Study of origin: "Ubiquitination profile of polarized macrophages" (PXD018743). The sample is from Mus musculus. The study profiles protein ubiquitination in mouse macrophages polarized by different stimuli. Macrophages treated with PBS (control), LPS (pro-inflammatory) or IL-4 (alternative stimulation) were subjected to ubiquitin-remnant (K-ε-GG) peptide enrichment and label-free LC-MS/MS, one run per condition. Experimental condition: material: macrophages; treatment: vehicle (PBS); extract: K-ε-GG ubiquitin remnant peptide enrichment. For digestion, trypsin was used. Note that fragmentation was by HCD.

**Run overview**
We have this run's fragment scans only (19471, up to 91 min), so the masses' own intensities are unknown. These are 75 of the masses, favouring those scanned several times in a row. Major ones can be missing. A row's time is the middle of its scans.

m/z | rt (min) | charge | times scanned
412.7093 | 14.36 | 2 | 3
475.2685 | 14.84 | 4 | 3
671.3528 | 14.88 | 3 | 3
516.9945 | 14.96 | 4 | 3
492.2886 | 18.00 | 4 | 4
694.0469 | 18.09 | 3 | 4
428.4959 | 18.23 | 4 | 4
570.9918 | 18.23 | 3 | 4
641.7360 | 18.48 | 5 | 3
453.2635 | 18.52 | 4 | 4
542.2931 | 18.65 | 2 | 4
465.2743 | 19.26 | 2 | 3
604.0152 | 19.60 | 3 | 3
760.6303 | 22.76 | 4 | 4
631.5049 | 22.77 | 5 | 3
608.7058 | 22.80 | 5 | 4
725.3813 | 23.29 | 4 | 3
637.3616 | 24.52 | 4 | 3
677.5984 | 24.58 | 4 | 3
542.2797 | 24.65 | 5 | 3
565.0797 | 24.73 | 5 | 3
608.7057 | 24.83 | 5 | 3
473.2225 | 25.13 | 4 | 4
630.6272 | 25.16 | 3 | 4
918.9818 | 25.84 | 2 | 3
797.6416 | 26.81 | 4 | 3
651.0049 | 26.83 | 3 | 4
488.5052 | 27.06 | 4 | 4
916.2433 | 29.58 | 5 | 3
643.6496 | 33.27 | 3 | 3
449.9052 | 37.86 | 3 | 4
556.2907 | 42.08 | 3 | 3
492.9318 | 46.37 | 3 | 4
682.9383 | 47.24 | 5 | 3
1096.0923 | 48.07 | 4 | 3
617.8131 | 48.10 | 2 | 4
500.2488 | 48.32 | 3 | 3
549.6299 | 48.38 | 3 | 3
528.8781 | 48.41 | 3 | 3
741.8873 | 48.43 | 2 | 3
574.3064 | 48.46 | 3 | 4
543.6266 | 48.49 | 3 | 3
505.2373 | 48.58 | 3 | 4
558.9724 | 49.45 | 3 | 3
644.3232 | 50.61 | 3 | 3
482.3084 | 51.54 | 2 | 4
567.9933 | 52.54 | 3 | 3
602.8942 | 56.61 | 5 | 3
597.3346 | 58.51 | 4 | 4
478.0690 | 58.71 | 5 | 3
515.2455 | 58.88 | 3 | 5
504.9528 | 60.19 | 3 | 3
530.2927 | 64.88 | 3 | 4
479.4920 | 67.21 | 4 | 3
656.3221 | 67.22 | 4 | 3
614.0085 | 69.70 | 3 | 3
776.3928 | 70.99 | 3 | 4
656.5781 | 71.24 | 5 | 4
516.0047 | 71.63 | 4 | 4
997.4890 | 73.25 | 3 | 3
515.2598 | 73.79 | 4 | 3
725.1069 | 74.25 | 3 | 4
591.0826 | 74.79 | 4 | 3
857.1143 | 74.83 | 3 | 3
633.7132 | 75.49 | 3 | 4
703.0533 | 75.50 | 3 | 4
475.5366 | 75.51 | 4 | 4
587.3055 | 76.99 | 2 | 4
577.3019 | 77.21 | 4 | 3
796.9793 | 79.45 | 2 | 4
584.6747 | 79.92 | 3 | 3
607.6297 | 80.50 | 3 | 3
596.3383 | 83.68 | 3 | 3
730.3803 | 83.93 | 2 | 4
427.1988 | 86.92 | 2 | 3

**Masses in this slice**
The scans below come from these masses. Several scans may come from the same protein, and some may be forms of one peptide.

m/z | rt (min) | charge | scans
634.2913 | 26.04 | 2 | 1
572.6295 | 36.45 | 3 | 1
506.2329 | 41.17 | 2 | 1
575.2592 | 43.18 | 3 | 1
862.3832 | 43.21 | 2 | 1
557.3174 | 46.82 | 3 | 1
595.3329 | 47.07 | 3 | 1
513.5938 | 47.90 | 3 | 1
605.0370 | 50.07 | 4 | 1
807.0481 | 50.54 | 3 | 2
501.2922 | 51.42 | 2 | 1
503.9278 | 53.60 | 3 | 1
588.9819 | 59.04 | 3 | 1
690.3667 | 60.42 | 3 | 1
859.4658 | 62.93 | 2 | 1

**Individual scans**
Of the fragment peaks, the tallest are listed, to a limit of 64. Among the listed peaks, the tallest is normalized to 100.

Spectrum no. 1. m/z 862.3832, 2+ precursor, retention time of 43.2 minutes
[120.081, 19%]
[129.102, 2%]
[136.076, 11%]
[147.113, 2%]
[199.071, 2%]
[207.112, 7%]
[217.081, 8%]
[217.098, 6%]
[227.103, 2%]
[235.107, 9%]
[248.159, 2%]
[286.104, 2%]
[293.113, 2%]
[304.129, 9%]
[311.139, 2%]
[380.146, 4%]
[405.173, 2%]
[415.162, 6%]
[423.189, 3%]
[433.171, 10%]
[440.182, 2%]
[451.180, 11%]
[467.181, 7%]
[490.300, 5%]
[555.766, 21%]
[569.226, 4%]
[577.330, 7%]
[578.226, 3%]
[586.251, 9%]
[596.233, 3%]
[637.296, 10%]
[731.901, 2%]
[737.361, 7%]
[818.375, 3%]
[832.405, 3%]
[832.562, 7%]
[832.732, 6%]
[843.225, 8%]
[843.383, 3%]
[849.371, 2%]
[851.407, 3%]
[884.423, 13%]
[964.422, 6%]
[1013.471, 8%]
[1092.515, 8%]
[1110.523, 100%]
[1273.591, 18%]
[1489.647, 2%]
Proposed peptide: FSSEYPEFC(cam)SK(gg)TK, high
Protein: Dual specificity protein phosphatase 4 (Dusp4, Q8BFV3)
Annotation: 120.081 = Imm-F; 129.102 = y1-H2O; 136.076 = Imm-Y; 147.113 = y1; 199.071 = int(SE-H2O); 207.112 = a2; 217.081 = int(SE); 217.098 = b2-H2O; 227.103 = int(PE); 235.107 = b2; 248.159 = y2; 293.113 = int(EY); 304.129 = b3-H2O; 380.146 = int(SEY); 423.189 = a4; 433.171 = b4-H2O; 451.180 = b4; 490.300 = y3; 555.766 = y8²⁺; 577.330 = y4; 596.233 = b5-H2O; 637.296 = y9²⁺; 737.361 = y5; 884.423 = y6; 1013.471 = y7; 1092.515 = y8-H2O; 1110.523 = y8; 1273.591 = y9; 1489.647 = y11

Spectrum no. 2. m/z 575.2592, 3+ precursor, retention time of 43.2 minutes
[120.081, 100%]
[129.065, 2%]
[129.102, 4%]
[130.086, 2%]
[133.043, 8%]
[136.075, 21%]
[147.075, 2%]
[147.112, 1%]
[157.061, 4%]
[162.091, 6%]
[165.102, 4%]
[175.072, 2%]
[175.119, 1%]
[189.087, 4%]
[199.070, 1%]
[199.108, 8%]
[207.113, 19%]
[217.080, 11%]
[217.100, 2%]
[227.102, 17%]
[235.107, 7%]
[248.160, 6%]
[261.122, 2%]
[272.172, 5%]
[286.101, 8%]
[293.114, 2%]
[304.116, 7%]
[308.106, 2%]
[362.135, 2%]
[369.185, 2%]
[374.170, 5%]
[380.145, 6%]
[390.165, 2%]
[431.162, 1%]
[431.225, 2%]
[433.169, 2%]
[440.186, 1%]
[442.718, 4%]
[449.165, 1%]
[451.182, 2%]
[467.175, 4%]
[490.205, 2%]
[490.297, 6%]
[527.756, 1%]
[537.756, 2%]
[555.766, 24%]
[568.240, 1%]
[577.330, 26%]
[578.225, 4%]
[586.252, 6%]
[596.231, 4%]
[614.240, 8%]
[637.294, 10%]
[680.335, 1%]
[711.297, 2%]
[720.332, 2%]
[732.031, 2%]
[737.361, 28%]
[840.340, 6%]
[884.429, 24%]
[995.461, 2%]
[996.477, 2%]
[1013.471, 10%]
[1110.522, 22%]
Same neutral mass as scan 1, in a different charge state and at about the same time. Shared peaks include that scan's y3, y4, y5, y6, y7, y8, y8²⁺ and y9²⁺.
Proposed peptide: FSSEYPEFC(cam)SK(gg)TK, high
Protein: Dual specificity protein phosphatase 4 (Dusp4, Q8BFV3)
Annotation: 120.081 = Imm-F; 129.102 = y1-H2O; 130.086 = y1-NH3; 133.043 = Imm-C(cam); 136.075 = Imm-Y; 147.075 = int(SS-CO); 147.112 = y1; 157.061 = int(SS-H2O); 175.072 = int(SS); 189.087 = int(SE-CO); 199.070 = int(SE-H2O); 199.108 = int(PE-CO); 207.113 = a2; 217.080 = int(SE); 217.100 = b2-H2O; 227.102 = int(PE); 235.107 = b2; 248.160 = y2; 261.122 = int(YP); 286.101 = int(SSE-H2O); 293.114 = int(EY); 304.116 = int(SSE); 308.106 = int(FC(cam)); 362.135 = int(SEY-H2O); 369.185 = y5²⁺; 374.170 = int(PEF); 380.145 = int(SEY); 390.165 = int(EYP); 431.225 = int(SK(gg)T); 433.169 = b4-H2O; 442.718 = y6²⁺; 451.182 = b4; 467.175 = int(SSEY); 490.205 = int(C(cam)SK(gg)); 490.297 = y3; 555.766 = y8²⁺; 577.330 = y4; 586.252 = a5; 596.231 = b5-H2O; 614.240 = b5; 637.294 = y9²⁺; 711.297 = b6; 720.332 = y5-NH3; 737.361 = y5; 840.340 = b7; 884.429 = y6; 995.461 = y7-H2O; 1013.471 = y7; 1110.522 = y8

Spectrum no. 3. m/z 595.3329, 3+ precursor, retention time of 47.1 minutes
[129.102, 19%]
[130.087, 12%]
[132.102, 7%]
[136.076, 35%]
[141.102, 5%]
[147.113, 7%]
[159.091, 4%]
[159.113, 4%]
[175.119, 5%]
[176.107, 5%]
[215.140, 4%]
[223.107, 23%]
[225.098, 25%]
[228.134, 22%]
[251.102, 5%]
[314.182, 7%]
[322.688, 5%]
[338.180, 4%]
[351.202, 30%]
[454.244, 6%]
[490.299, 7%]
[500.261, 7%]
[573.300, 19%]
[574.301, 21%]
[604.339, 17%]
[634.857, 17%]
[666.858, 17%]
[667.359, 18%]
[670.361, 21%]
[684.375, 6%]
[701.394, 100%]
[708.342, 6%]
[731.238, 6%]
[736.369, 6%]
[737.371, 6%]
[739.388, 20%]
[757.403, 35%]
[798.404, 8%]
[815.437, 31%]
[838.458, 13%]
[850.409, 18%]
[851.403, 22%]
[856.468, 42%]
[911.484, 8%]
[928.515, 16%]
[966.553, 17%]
Proposed peptide: K(gg)AWGISVLNPNK(gg)TK, medium
Protein: Macrosialin (Cd68, P31996), if the peptide is right
Annotation: 129.102 = y1-H2O; 130.087 = y1-NH3; 147.113 = y1; 159.091 = Imm-W; 228.134 = int(LN); 314.182 = b2; 351.202 = y5²⁺; 454.244 = int(PNK(gg)); 490.299 = y3; 500.261 = b3; 604.339 = y4; 670.361 = b5; 684.375 = y5-NH3; 701.394 = y5; 739.388 = b6-H2O; 757.403 = b6; 798.404 = y6-NH3; 815.437 = y6; 838.458 = b7-H2O; 856.468 = b7; 911.484 = y7-NH3; 928.515 = y7

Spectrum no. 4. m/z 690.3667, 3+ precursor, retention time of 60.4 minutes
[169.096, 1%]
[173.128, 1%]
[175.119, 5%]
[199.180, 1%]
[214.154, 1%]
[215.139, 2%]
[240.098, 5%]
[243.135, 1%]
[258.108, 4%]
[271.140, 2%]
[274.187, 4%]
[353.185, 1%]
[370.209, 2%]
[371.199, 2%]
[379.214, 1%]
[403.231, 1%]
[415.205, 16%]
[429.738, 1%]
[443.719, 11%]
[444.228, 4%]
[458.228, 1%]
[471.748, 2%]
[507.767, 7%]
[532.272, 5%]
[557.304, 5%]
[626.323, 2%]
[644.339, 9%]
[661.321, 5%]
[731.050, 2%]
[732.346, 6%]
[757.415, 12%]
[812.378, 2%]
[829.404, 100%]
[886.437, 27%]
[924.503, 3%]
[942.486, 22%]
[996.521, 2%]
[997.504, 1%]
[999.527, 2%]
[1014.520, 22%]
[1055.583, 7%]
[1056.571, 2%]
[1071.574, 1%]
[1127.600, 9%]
Proposed peptide: AK(gg)GSVSLEQILPAEEEVR, high
Protein: Dual specificity protein phosphatase 4 (Dusp4, Q8BFV3)
Annotation: 169.096 = int(PA); 175.119 = y1; 215.139 = int(LE-CO); 240.098 = int(EQ-H2O); 243.135 = int(LE); 258.108 = int(EQ); 274.187 = y2; 370.209 = b7-H2O²⁺; 371.199 = b3; 379.214 = b7²⁺; 403.231 = y3; 415.205 = y7²⁺; 458.228 = b4; 471.748 = y8²⁺; 507.767 = b9²⁺; 532.272 = y4; 557.304 = b5; 626.323 = b6-H2O; 644.339 = b6; 661.321 = y5; 732.346 = y6; 757.415 = b7; 812.378 = y7-NH3; 829.404 = y7; 942.486 = y8; 996.521 = b9-H2O; 997.504 = b9-NH3; 999.527 = y17²⁺; 1014.520 = b9; 1055.583 = y9; 1127.600 = b10

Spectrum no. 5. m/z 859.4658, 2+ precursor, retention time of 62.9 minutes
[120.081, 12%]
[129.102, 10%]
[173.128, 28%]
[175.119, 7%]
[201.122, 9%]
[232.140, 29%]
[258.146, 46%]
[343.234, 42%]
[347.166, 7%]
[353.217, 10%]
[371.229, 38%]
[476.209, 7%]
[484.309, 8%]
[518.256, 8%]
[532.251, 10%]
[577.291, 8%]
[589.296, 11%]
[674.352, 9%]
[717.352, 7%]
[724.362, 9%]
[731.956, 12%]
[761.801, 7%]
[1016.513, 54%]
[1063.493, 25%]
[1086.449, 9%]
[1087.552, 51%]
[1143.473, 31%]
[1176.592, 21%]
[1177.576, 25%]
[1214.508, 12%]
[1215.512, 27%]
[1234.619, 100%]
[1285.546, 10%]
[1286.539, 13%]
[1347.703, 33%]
Proposed peptide: not identified

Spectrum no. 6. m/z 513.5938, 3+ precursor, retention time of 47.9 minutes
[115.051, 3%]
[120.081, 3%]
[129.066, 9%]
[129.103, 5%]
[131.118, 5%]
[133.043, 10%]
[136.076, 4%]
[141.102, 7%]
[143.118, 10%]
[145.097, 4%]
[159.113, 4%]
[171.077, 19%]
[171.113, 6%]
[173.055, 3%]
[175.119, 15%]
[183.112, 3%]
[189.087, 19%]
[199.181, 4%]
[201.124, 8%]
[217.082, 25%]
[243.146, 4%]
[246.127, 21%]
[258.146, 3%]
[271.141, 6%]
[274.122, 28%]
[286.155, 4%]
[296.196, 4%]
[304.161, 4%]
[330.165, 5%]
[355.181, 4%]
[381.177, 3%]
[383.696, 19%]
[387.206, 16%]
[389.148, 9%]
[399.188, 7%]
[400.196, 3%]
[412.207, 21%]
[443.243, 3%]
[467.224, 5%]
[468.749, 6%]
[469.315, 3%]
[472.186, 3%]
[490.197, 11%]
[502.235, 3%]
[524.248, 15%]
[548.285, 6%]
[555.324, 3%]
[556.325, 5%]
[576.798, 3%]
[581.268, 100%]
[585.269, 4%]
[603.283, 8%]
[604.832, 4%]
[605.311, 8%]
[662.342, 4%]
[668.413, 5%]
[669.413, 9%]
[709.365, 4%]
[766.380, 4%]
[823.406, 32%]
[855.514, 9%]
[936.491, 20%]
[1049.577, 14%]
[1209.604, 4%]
Proposed peptide: TDIC(cam)LLK(gg)GGYER, high
Protein: Dual specificity protein phosphatase 4 (Dusp4, Q8BFV3)
Annotation: 115.051 = int(GG); 133.043 = Imm-C(cam); 136.076 = Imm-Y; 175.119 = y1; 189.087 = a2; 217.082 = b2; 246.127 = int(IC(cam)-CO); 274.122 = int(IC(cam)); 286.155 = y2-H2O; 304.161 = y2; 330.165 = b3; 387.206 = int(IC(cam)L); 389.148 = int(DIC(cam)); 412.207 = y6²⁺; 467.224 = y3; 468.749 = y7²⁺; 469.315 = int(LLK(gg)); 472.186 = b4-H2O; 490.197 = b4; 502.235 = int(DIC(cam)L); 524.248 = y4; 581.268 = y5; 585.269 = b5-H2O; 603.283 = b5; 605.311 = y9²⁺; 823.406 = y6; 936.491 = y7; 1049.577 = y8; 1209.604 = y9

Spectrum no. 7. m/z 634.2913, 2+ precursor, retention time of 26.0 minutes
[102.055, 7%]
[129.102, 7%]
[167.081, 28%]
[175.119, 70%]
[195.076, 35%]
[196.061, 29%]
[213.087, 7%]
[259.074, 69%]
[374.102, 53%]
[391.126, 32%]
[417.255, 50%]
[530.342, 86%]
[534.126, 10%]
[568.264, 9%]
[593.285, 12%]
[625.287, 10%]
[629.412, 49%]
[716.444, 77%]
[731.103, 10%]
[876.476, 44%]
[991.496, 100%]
Proposed peptide: EM(ox)DC(cam)SVLK(gg)R, high
Protein: Dual specificity protein phosphatase 4 (Dusp4, Q8BFV3)
Annotation: 102.055 = a1; 175.119 = y1; 213.087 = b2-CH4SO; 259.074 = b2-H2O; 374.102 = b3-H2O; 417.255 = y2; 530.342 = y3; 534.126 = b4-H2O; 625.287 = prec-H2O²⁺; 629.412 = y4; 716.444 = y5; 876.476 = y6; 991.496 = y7

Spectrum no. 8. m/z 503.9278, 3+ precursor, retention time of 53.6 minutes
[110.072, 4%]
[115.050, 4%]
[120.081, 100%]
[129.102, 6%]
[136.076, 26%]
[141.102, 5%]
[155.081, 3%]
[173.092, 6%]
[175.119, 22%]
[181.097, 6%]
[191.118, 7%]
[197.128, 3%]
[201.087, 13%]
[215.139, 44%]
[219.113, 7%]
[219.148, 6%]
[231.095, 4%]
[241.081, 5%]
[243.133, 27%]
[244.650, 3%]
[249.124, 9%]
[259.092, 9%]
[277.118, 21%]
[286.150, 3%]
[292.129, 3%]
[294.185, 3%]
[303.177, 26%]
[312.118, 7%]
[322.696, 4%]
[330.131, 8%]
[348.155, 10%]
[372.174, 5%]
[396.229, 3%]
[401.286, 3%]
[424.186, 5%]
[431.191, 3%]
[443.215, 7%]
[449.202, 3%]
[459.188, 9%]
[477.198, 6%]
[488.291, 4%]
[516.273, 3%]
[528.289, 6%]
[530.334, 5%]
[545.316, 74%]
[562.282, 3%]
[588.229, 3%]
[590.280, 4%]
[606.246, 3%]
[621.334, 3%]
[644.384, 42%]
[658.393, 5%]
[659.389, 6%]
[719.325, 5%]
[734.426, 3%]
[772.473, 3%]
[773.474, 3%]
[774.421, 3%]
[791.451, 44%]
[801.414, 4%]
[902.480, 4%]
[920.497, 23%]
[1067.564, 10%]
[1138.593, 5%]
Proposed peptide: LEEAFEFVK(gg)QR, high
Protein: Dual specificity protein phosphatase 4 (Dusp4, Q8BFV3)
Annotation: 120.081 = Imm-F; 173.092 = int(EA-CO); 175.119 = y1; 191.118 = int(AF-CO); 201.087 = int(EA); 215.139 = a2; 219.113 = int(AF); 231.095 = int(EE-CO); 241.081 = int(EE-H2O); 243.133 = b2; 249.124 = int(FE-CO); 259.092 = int(EE); 277.118 = int(FE); 286.150 = y2-NH3; 303.177 = y2; 312.118 = int(EEA-H2O); 322.696 = y4²⁺; 330.131 = int(EEA); 348.155 = int(EAF); 372.174 = b3; 396.229 = y5²⁺; 424.186 = int(FEF); 443.215 = b4; 477.198 = int(EEAF); 528.289 = y3-NH3; 545.316 = y3; 590.280 = b5; 644.384 = y4; 719.325 = b6; 774.421 = y5-NH3; 791.451 = y5; 902.480 = y6-H2O; 920.497 = y6; 1067.564 = y7; 1138.593 = y8

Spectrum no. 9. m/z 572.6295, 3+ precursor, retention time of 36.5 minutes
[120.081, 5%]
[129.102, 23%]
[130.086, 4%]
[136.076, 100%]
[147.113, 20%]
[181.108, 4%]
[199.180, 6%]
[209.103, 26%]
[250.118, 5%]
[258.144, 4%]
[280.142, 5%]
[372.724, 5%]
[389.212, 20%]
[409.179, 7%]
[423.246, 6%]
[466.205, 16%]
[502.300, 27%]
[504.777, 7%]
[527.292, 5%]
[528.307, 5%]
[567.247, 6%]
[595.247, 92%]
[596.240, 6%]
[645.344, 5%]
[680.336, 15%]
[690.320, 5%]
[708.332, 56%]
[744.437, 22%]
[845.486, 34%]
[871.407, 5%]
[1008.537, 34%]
Proposed peptide: HAAEGEIYTK(gg)LNQK, high
Protein: Exocyst complex component 6 (Exoc6, Q8R313)
Annotation: 129.102 = y1-H2O; 130.086 = y1-NH3; 136.076 = Imm-Y; 147.113 = y1; 181.108 = a2; 209.103 = b2; 258.144 = y2-NH3; 280.142 = b3; 372.724 = y5²⁺; 389.212 = y3; 409.179 = b4; 423.246 = y6²⁺; 466.205 = b5; 502.300 = y4; 504.777 = y7²⁺; 595.247 = b6; 645.344 = y10-H2O²⁺; 680.336 = a7; 690.320 = b7-H2O; 708.332 = b7; 744.437 = y5; 845.486 = y6; 871.407 = b8; 1008.537 = y7

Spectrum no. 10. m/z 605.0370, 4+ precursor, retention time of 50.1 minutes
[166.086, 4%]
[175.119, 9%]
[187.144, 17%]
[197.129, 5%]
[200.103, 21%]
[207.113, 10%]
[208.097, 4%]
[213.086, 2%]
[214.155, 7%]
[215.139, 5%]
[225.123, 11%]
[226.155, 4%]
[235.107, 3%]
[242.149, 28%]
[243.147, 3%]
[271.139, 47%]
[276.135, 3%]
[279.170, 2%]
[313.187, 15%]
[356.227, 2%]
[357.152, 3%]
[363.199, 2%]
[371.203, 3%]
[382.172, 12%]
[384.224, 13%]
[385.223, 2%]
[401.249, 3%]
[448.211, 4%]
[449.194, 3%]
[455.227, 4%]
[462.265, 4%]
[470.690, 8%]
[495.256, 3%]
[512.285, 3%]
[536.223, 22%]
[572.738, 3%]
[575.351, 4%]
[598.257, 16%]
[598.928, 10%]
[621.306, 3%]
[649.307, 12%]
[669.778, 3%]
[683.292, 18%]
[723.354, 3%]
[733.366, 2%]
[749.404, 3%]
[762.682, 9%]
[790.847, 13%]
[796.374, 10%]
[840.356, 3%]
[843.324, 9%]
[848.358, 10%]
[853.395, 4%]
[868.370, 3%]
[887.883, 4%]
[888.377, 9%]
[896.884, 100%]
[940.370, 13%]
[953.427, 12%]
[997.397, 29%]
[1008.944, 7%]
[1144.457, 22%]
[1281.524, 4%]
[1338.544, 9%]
Proposed peptide: LQAAQLPDK(gg)GHFGPC(cam)FSC(cam)NR, high
Protein: Macrosialin (Cd68, P31996)
Annotation: 175.119 = y1; 200.103 = int(QA); 207.113 = int(FS-CO); 213.086 = int(PD); 214.155 = a2; 225.123 = b2-NH3; 235.107 = int(FS); 242.149 = b2; 271.139 = int(QAA); 313.187 = b3; 356.227 = a4; 384.224 = b4; 449.194 = y3; 455.227 = int(PDK(gg)); 470.690 = y7²⁺; 495.256 = b5-NH3; 512.285 = b5; 536.223 = y4; 572.738 = y9²⁺; 598.257 = y14³⁺; 649.307 = int(PDK(gg)GH); 669.778 = y11²⁺; 683.292 = y5; 790.847 = y12²⁺; 796.374 = int(PDK(gg)GHF); 843.324 = y6; 848.358 = y13²⁺; 887.883 = y14-H2O²⁺; 888.377 = y14-NH3²⁺; 896.884 = y14²⁺; 940.370 = y7; 953.427 = y15²⁺; 997.397 = y8; 1008.944 = y16-NH3²⁺; 1144.457 = y9; 1281.524 = y10; 1338.544 = y11

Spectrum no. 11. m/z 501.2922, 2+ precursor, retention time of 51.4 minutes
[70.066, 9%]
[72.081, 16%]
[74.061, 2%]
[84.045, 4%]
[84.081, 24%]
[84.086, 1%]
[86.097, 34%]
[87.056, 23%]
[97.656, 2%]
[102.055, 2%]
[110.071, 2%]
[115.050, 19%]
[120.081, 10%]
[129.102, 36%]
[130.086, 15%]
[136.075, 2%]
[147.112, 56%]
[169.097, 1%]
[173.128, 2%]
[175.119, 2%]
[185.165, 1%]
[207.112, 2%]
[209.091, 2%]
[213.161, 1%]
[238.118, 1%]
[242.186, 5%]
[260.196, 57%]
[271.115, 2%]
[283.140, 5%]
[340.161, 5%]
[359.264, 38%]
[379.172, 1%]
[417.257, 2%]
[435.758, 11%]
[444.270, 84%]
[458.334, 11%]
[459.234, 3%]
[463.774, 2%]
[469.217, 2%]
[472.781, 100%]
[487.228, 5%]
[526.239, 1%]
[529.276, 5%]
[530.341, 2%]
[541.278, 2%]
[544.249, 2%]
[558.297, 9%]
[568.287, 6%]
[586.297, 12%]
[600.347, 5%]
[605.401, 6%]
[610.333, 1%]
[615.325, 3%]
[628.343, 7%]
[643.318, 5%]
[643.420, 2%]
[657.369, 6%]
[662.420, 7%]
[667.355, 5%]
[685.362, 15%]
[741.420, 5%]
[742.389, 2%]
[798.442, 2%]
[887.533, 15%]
Proposed peptide: no peptide assigned

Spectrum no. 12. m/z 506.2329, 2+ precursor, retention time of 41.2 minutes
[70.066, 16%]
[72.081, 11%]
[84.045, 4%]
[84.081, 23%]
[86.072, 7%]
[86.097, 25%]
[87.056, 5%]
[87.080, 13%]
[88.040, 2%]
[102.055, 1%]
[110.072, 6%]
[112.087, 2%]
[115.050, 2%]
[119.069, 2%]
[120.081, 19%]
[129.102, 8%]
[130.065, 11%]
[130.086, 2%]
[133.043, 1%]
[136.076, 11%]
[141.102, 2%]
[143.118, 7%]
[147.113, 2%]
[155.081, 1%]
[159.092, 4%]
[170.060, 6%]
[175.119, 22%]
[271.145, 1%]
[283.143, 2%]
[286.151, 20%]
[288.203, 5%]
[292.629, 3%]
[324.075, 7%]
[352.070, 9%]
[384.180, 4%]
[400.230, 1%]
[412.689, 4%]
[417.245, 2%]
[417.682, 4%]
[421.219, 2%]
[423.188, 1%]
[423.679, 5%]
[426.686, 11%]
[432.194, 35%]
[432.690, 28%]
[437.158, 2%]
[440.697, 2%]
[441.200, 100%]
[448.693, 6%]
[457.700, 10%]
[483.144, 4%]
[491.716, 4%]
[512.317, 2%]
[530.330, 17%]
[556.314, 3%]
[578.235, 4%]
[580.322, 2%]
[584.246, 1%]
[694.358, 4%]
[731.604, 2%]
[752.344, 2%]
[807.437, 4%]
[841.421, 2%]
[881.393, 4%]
Proposed peptide: no confident match

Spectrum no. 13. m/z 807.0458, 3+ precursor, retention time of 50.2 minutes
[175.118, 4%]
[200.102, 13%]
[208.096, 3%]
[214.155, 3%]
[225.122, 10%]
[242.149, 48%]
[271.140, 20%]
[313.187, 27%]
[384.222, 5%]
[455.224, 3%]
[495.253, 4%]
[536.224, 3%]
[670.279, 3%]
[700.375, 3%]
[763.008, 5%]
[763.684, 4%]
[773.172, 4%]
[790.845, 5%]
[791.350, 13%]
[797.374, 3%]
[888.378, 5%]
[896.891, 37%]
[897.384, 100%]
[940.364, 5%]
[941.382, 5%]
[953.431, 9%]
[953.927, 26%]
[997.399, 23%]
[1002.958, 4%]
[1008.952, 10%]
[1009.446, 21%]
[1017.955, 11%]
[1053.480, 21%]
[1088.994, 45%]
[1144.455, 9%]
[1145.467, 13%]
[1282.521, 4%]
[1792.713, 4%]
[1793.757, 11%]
Proposed peptide: LQAAQ(deam)LPDK(gg)GHFGPC(cam)FSC(cam)NR at M+1, fairly high; LQAAQLPDK(gg)GHFGPC(cam)FSC(cam)NR at M+2, very low
Protein: Macrosialin (Cd68, P31996)
Annotation for the leading candidate: 175.118 = y1; 200.102 = int(QA); 214.155 = a2; 225.122 = b2-NH3; 242.149 = b2; 271.140 = int(QAA); 313.187 = b3; 384.222 = b4; 455.224 = int(PDK(gg)); 495.253 = b5-H2O; 536.224 = y4; 790.845 = y12²⁺; 791.350 = y12²⁺+i; 888.378 = y14-NH3²⁺; 896.891 = y14²⁺; 940.364 = y7; 953.431 = y15²⁺; 953.927 = y15²⁺+i; 997.399 = y8; 1008.952 = y16-H2O²⁺; 1009.446 = y16-NH3²⁺; 1017.955 = y16²⁺; 1053.480 = y17²⁺; 1088.994 = y18²⁺; 1144.455 = y9; 1145.467 = y9+i

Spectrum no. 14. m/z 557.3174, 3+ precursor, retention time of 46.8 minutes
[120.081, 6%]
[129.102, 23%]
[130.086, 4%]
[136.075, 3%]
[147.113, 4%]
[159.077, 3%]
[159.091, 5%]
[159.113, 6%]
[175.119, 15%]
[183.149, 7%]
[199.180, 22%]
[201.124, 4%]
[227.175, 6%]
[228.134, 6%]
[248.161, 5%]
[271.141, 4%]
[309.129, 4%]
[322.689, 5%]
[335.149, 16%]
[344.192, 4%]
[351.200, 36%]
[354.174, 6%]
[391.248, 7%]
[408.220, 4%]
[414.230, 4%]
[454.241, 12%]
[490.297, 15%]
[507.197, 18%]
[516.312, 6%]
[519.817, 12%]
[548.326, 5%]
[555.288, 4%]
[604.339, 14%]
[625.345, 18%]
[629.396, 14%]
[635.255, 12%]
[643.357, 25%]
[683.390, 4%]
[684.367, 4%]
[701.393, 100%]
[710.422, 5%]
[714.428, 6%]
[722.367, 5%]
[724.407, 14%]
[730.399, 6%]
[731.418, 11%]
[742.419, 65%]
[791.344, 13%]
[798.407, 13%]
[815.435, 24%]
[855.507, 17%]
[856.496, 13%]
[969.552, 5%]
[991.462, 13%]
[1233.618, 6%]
Proposed peptide: KAWGISVLNPNK(gg)TK, high
Protein: Macrosialin (Cd68, P31996)
Annotation: 129.102 = y1-H2O; 130.086 = y1-NH3; 147.113 = y1; 159.091 = Imm-W; 201.124 = int(IS); 228.134 = int(LN); 248.161 = y2; 344.192 = int(K(gg)T); 351.200 = y5²⁺; 408.220 = y6²⁺; 454.241 = int(PNK(gg)); 490.297 = y3; 555.288 = int(PNK(gg)T); 604.339 = y4; 625.345 = b6-H2O; 643.357 = b6; 684.367 = y5-NH3; 701.393 = y5; 714.428 = a7; 724.407 = b7-H2O; 742.419 = b7; 798.407 = y6-NH3; 815.435 = y6; 855.507 = b8; 969.552 = b9

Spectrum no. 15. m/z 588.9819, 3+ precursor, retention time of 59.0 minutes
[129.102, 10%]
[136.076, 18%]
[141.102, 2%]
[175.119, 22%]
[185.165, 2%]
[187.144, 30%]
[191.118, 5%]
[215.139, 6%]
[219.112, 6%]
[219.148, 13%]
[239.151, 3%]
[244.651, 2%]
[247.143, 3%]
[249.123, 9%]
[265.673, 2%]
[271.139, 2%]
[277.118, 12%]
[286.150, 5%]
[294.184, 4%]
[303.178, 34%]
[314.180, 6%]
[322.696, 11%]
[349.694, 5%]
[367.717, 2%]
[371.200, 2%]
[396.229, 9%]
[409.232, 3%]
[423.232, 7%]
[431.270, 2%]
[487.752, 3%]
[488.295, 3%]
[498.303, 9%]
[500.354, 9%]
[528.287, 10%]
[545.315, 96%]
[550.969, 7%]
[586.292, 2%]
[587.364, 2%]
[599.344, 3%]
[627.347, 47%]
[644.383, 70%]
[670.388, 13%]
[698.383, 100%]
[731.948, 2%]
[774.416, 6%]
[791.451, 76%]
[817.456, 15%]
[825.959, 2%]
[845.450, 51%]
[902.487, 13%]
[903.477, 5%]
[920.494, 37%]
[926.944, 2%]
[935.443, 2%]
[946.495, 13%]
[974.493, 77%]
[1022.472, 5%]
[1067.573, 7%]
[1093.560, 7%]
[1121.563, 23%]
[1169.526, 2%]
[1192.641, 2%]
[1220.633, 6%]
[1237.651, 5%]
Compared with scan 8, the neutral mass is about 255.16 Da heavier. Recurring here: that scan's y2, y3, y4, y4²⁺, y5, y5²⁺, y6 and y7. Shifted by that mass: that scan's b2 to 498.303 (b4 here), b3 to 627.347 (b5 here), b4 to 698.383 (b6 here), b5 to 845.450 (b7 here), b6 to 974.493 (b8 here).
Proposed peptide: VRLEEAFEFVK(gg)QR, high
Protein: Dual specificity protein phosphatase 4 (Dusp4, Q8BFV3)
Annotation: 175.119 = y1; 191.118 = int(AF-CO); 219.112 = int(AF); 219.148 = int(FV-CO); 239.151 = b2-NH3; 247.143 = int(FV); 249.123 = int(FE-CO); 277.118 = int(FE); 286.150 = y2-NH3; 303.178 = y2; 314.180 = b5²⁺; 322.696 = y4²⁺; 349.694 = b6²⁺; 396.229 = y5²⁺; 423.232 = b7²⁺; 487.752 = b8²⁺; 498.303 = b4; 528.287 = y3-NH3; 545.315 = y3; 627.347 = b5; 644.383 = y4; 670.388 = a6; 698.383 = b6; 791.451 = y5; 817.456 = a7; 845.450 = b7; 902.487 = y6-H2O; 903.477 = y6-NH3; 920.494 = y6; 946.495 = a8; 974.493 = b8; 1067.573 = y7; 1093.560 = a9; 1121.563 = b9; 1192.641 = a10; 1220.633 = b10

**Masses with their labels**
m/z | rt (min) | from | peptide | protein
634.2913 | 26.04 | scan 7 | EM(ox)DC(cam)SVLK(gg)R | Dusp4
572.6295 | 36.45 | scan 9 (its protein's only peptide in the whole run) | HAAEGEIYTK(gg)LNQK | Exoc6 (rests on one peptide)
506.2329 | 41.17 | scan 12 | unassigned | -
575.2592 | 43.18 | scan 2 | FSSEYPEFC(cam)SK(gg)TK | Dusp4
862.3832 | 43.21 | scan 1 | FSSEYPEFC(cam)SK(gg)TK | Dusp4
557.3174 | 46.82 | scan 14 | KAWGISVLNPNK(gg)TK | Cd68
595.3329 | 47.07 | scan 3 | K(gg)AWGISVLNPNK(gg)TK (uncertain) | Cd68, if the peptide is right
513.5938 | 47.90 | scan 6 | TDIC(cam)LLK(gg)GGYER | Dusp4
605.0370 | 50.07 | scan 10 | LQAAQLPDK(gg)GHFGPC(cam)FSC(cam)NR | Cd68
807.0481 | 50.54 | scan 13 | LQAAQ(deam)LPDK(gg)GHFGPC(cam)FSC(cam)NR at M+1 | Cd68
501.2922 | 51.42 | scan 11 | unassigned | -
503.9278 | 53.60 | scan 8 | LEEAFEFVK(gg)QR | Dusp4
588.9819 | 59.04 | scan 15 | VRLEEAFEFVK(gg)QR | Dusp4
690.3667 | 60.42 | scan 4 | AK(gg)GSVSLEQILPAEEEVR | Dusp4
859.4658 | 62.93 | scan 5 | unassigned | -

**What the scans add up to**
- Scans 1, 2, 4, 6, 7, 8 and 15: 6 peptides of Dual specificity protein phosphatase 4 (Dusp4, Q8BFV3). These scans cover residues 9-17, 81-98, 142-166 and 305-317 of its 398 residues.
- Scans 10, 13 and 14: 2 peptides of Macrosialin (Cd68, P31996). These scans cover residues 159-172 and 269-288 of its 326 residues. Scan 3 may belong here too.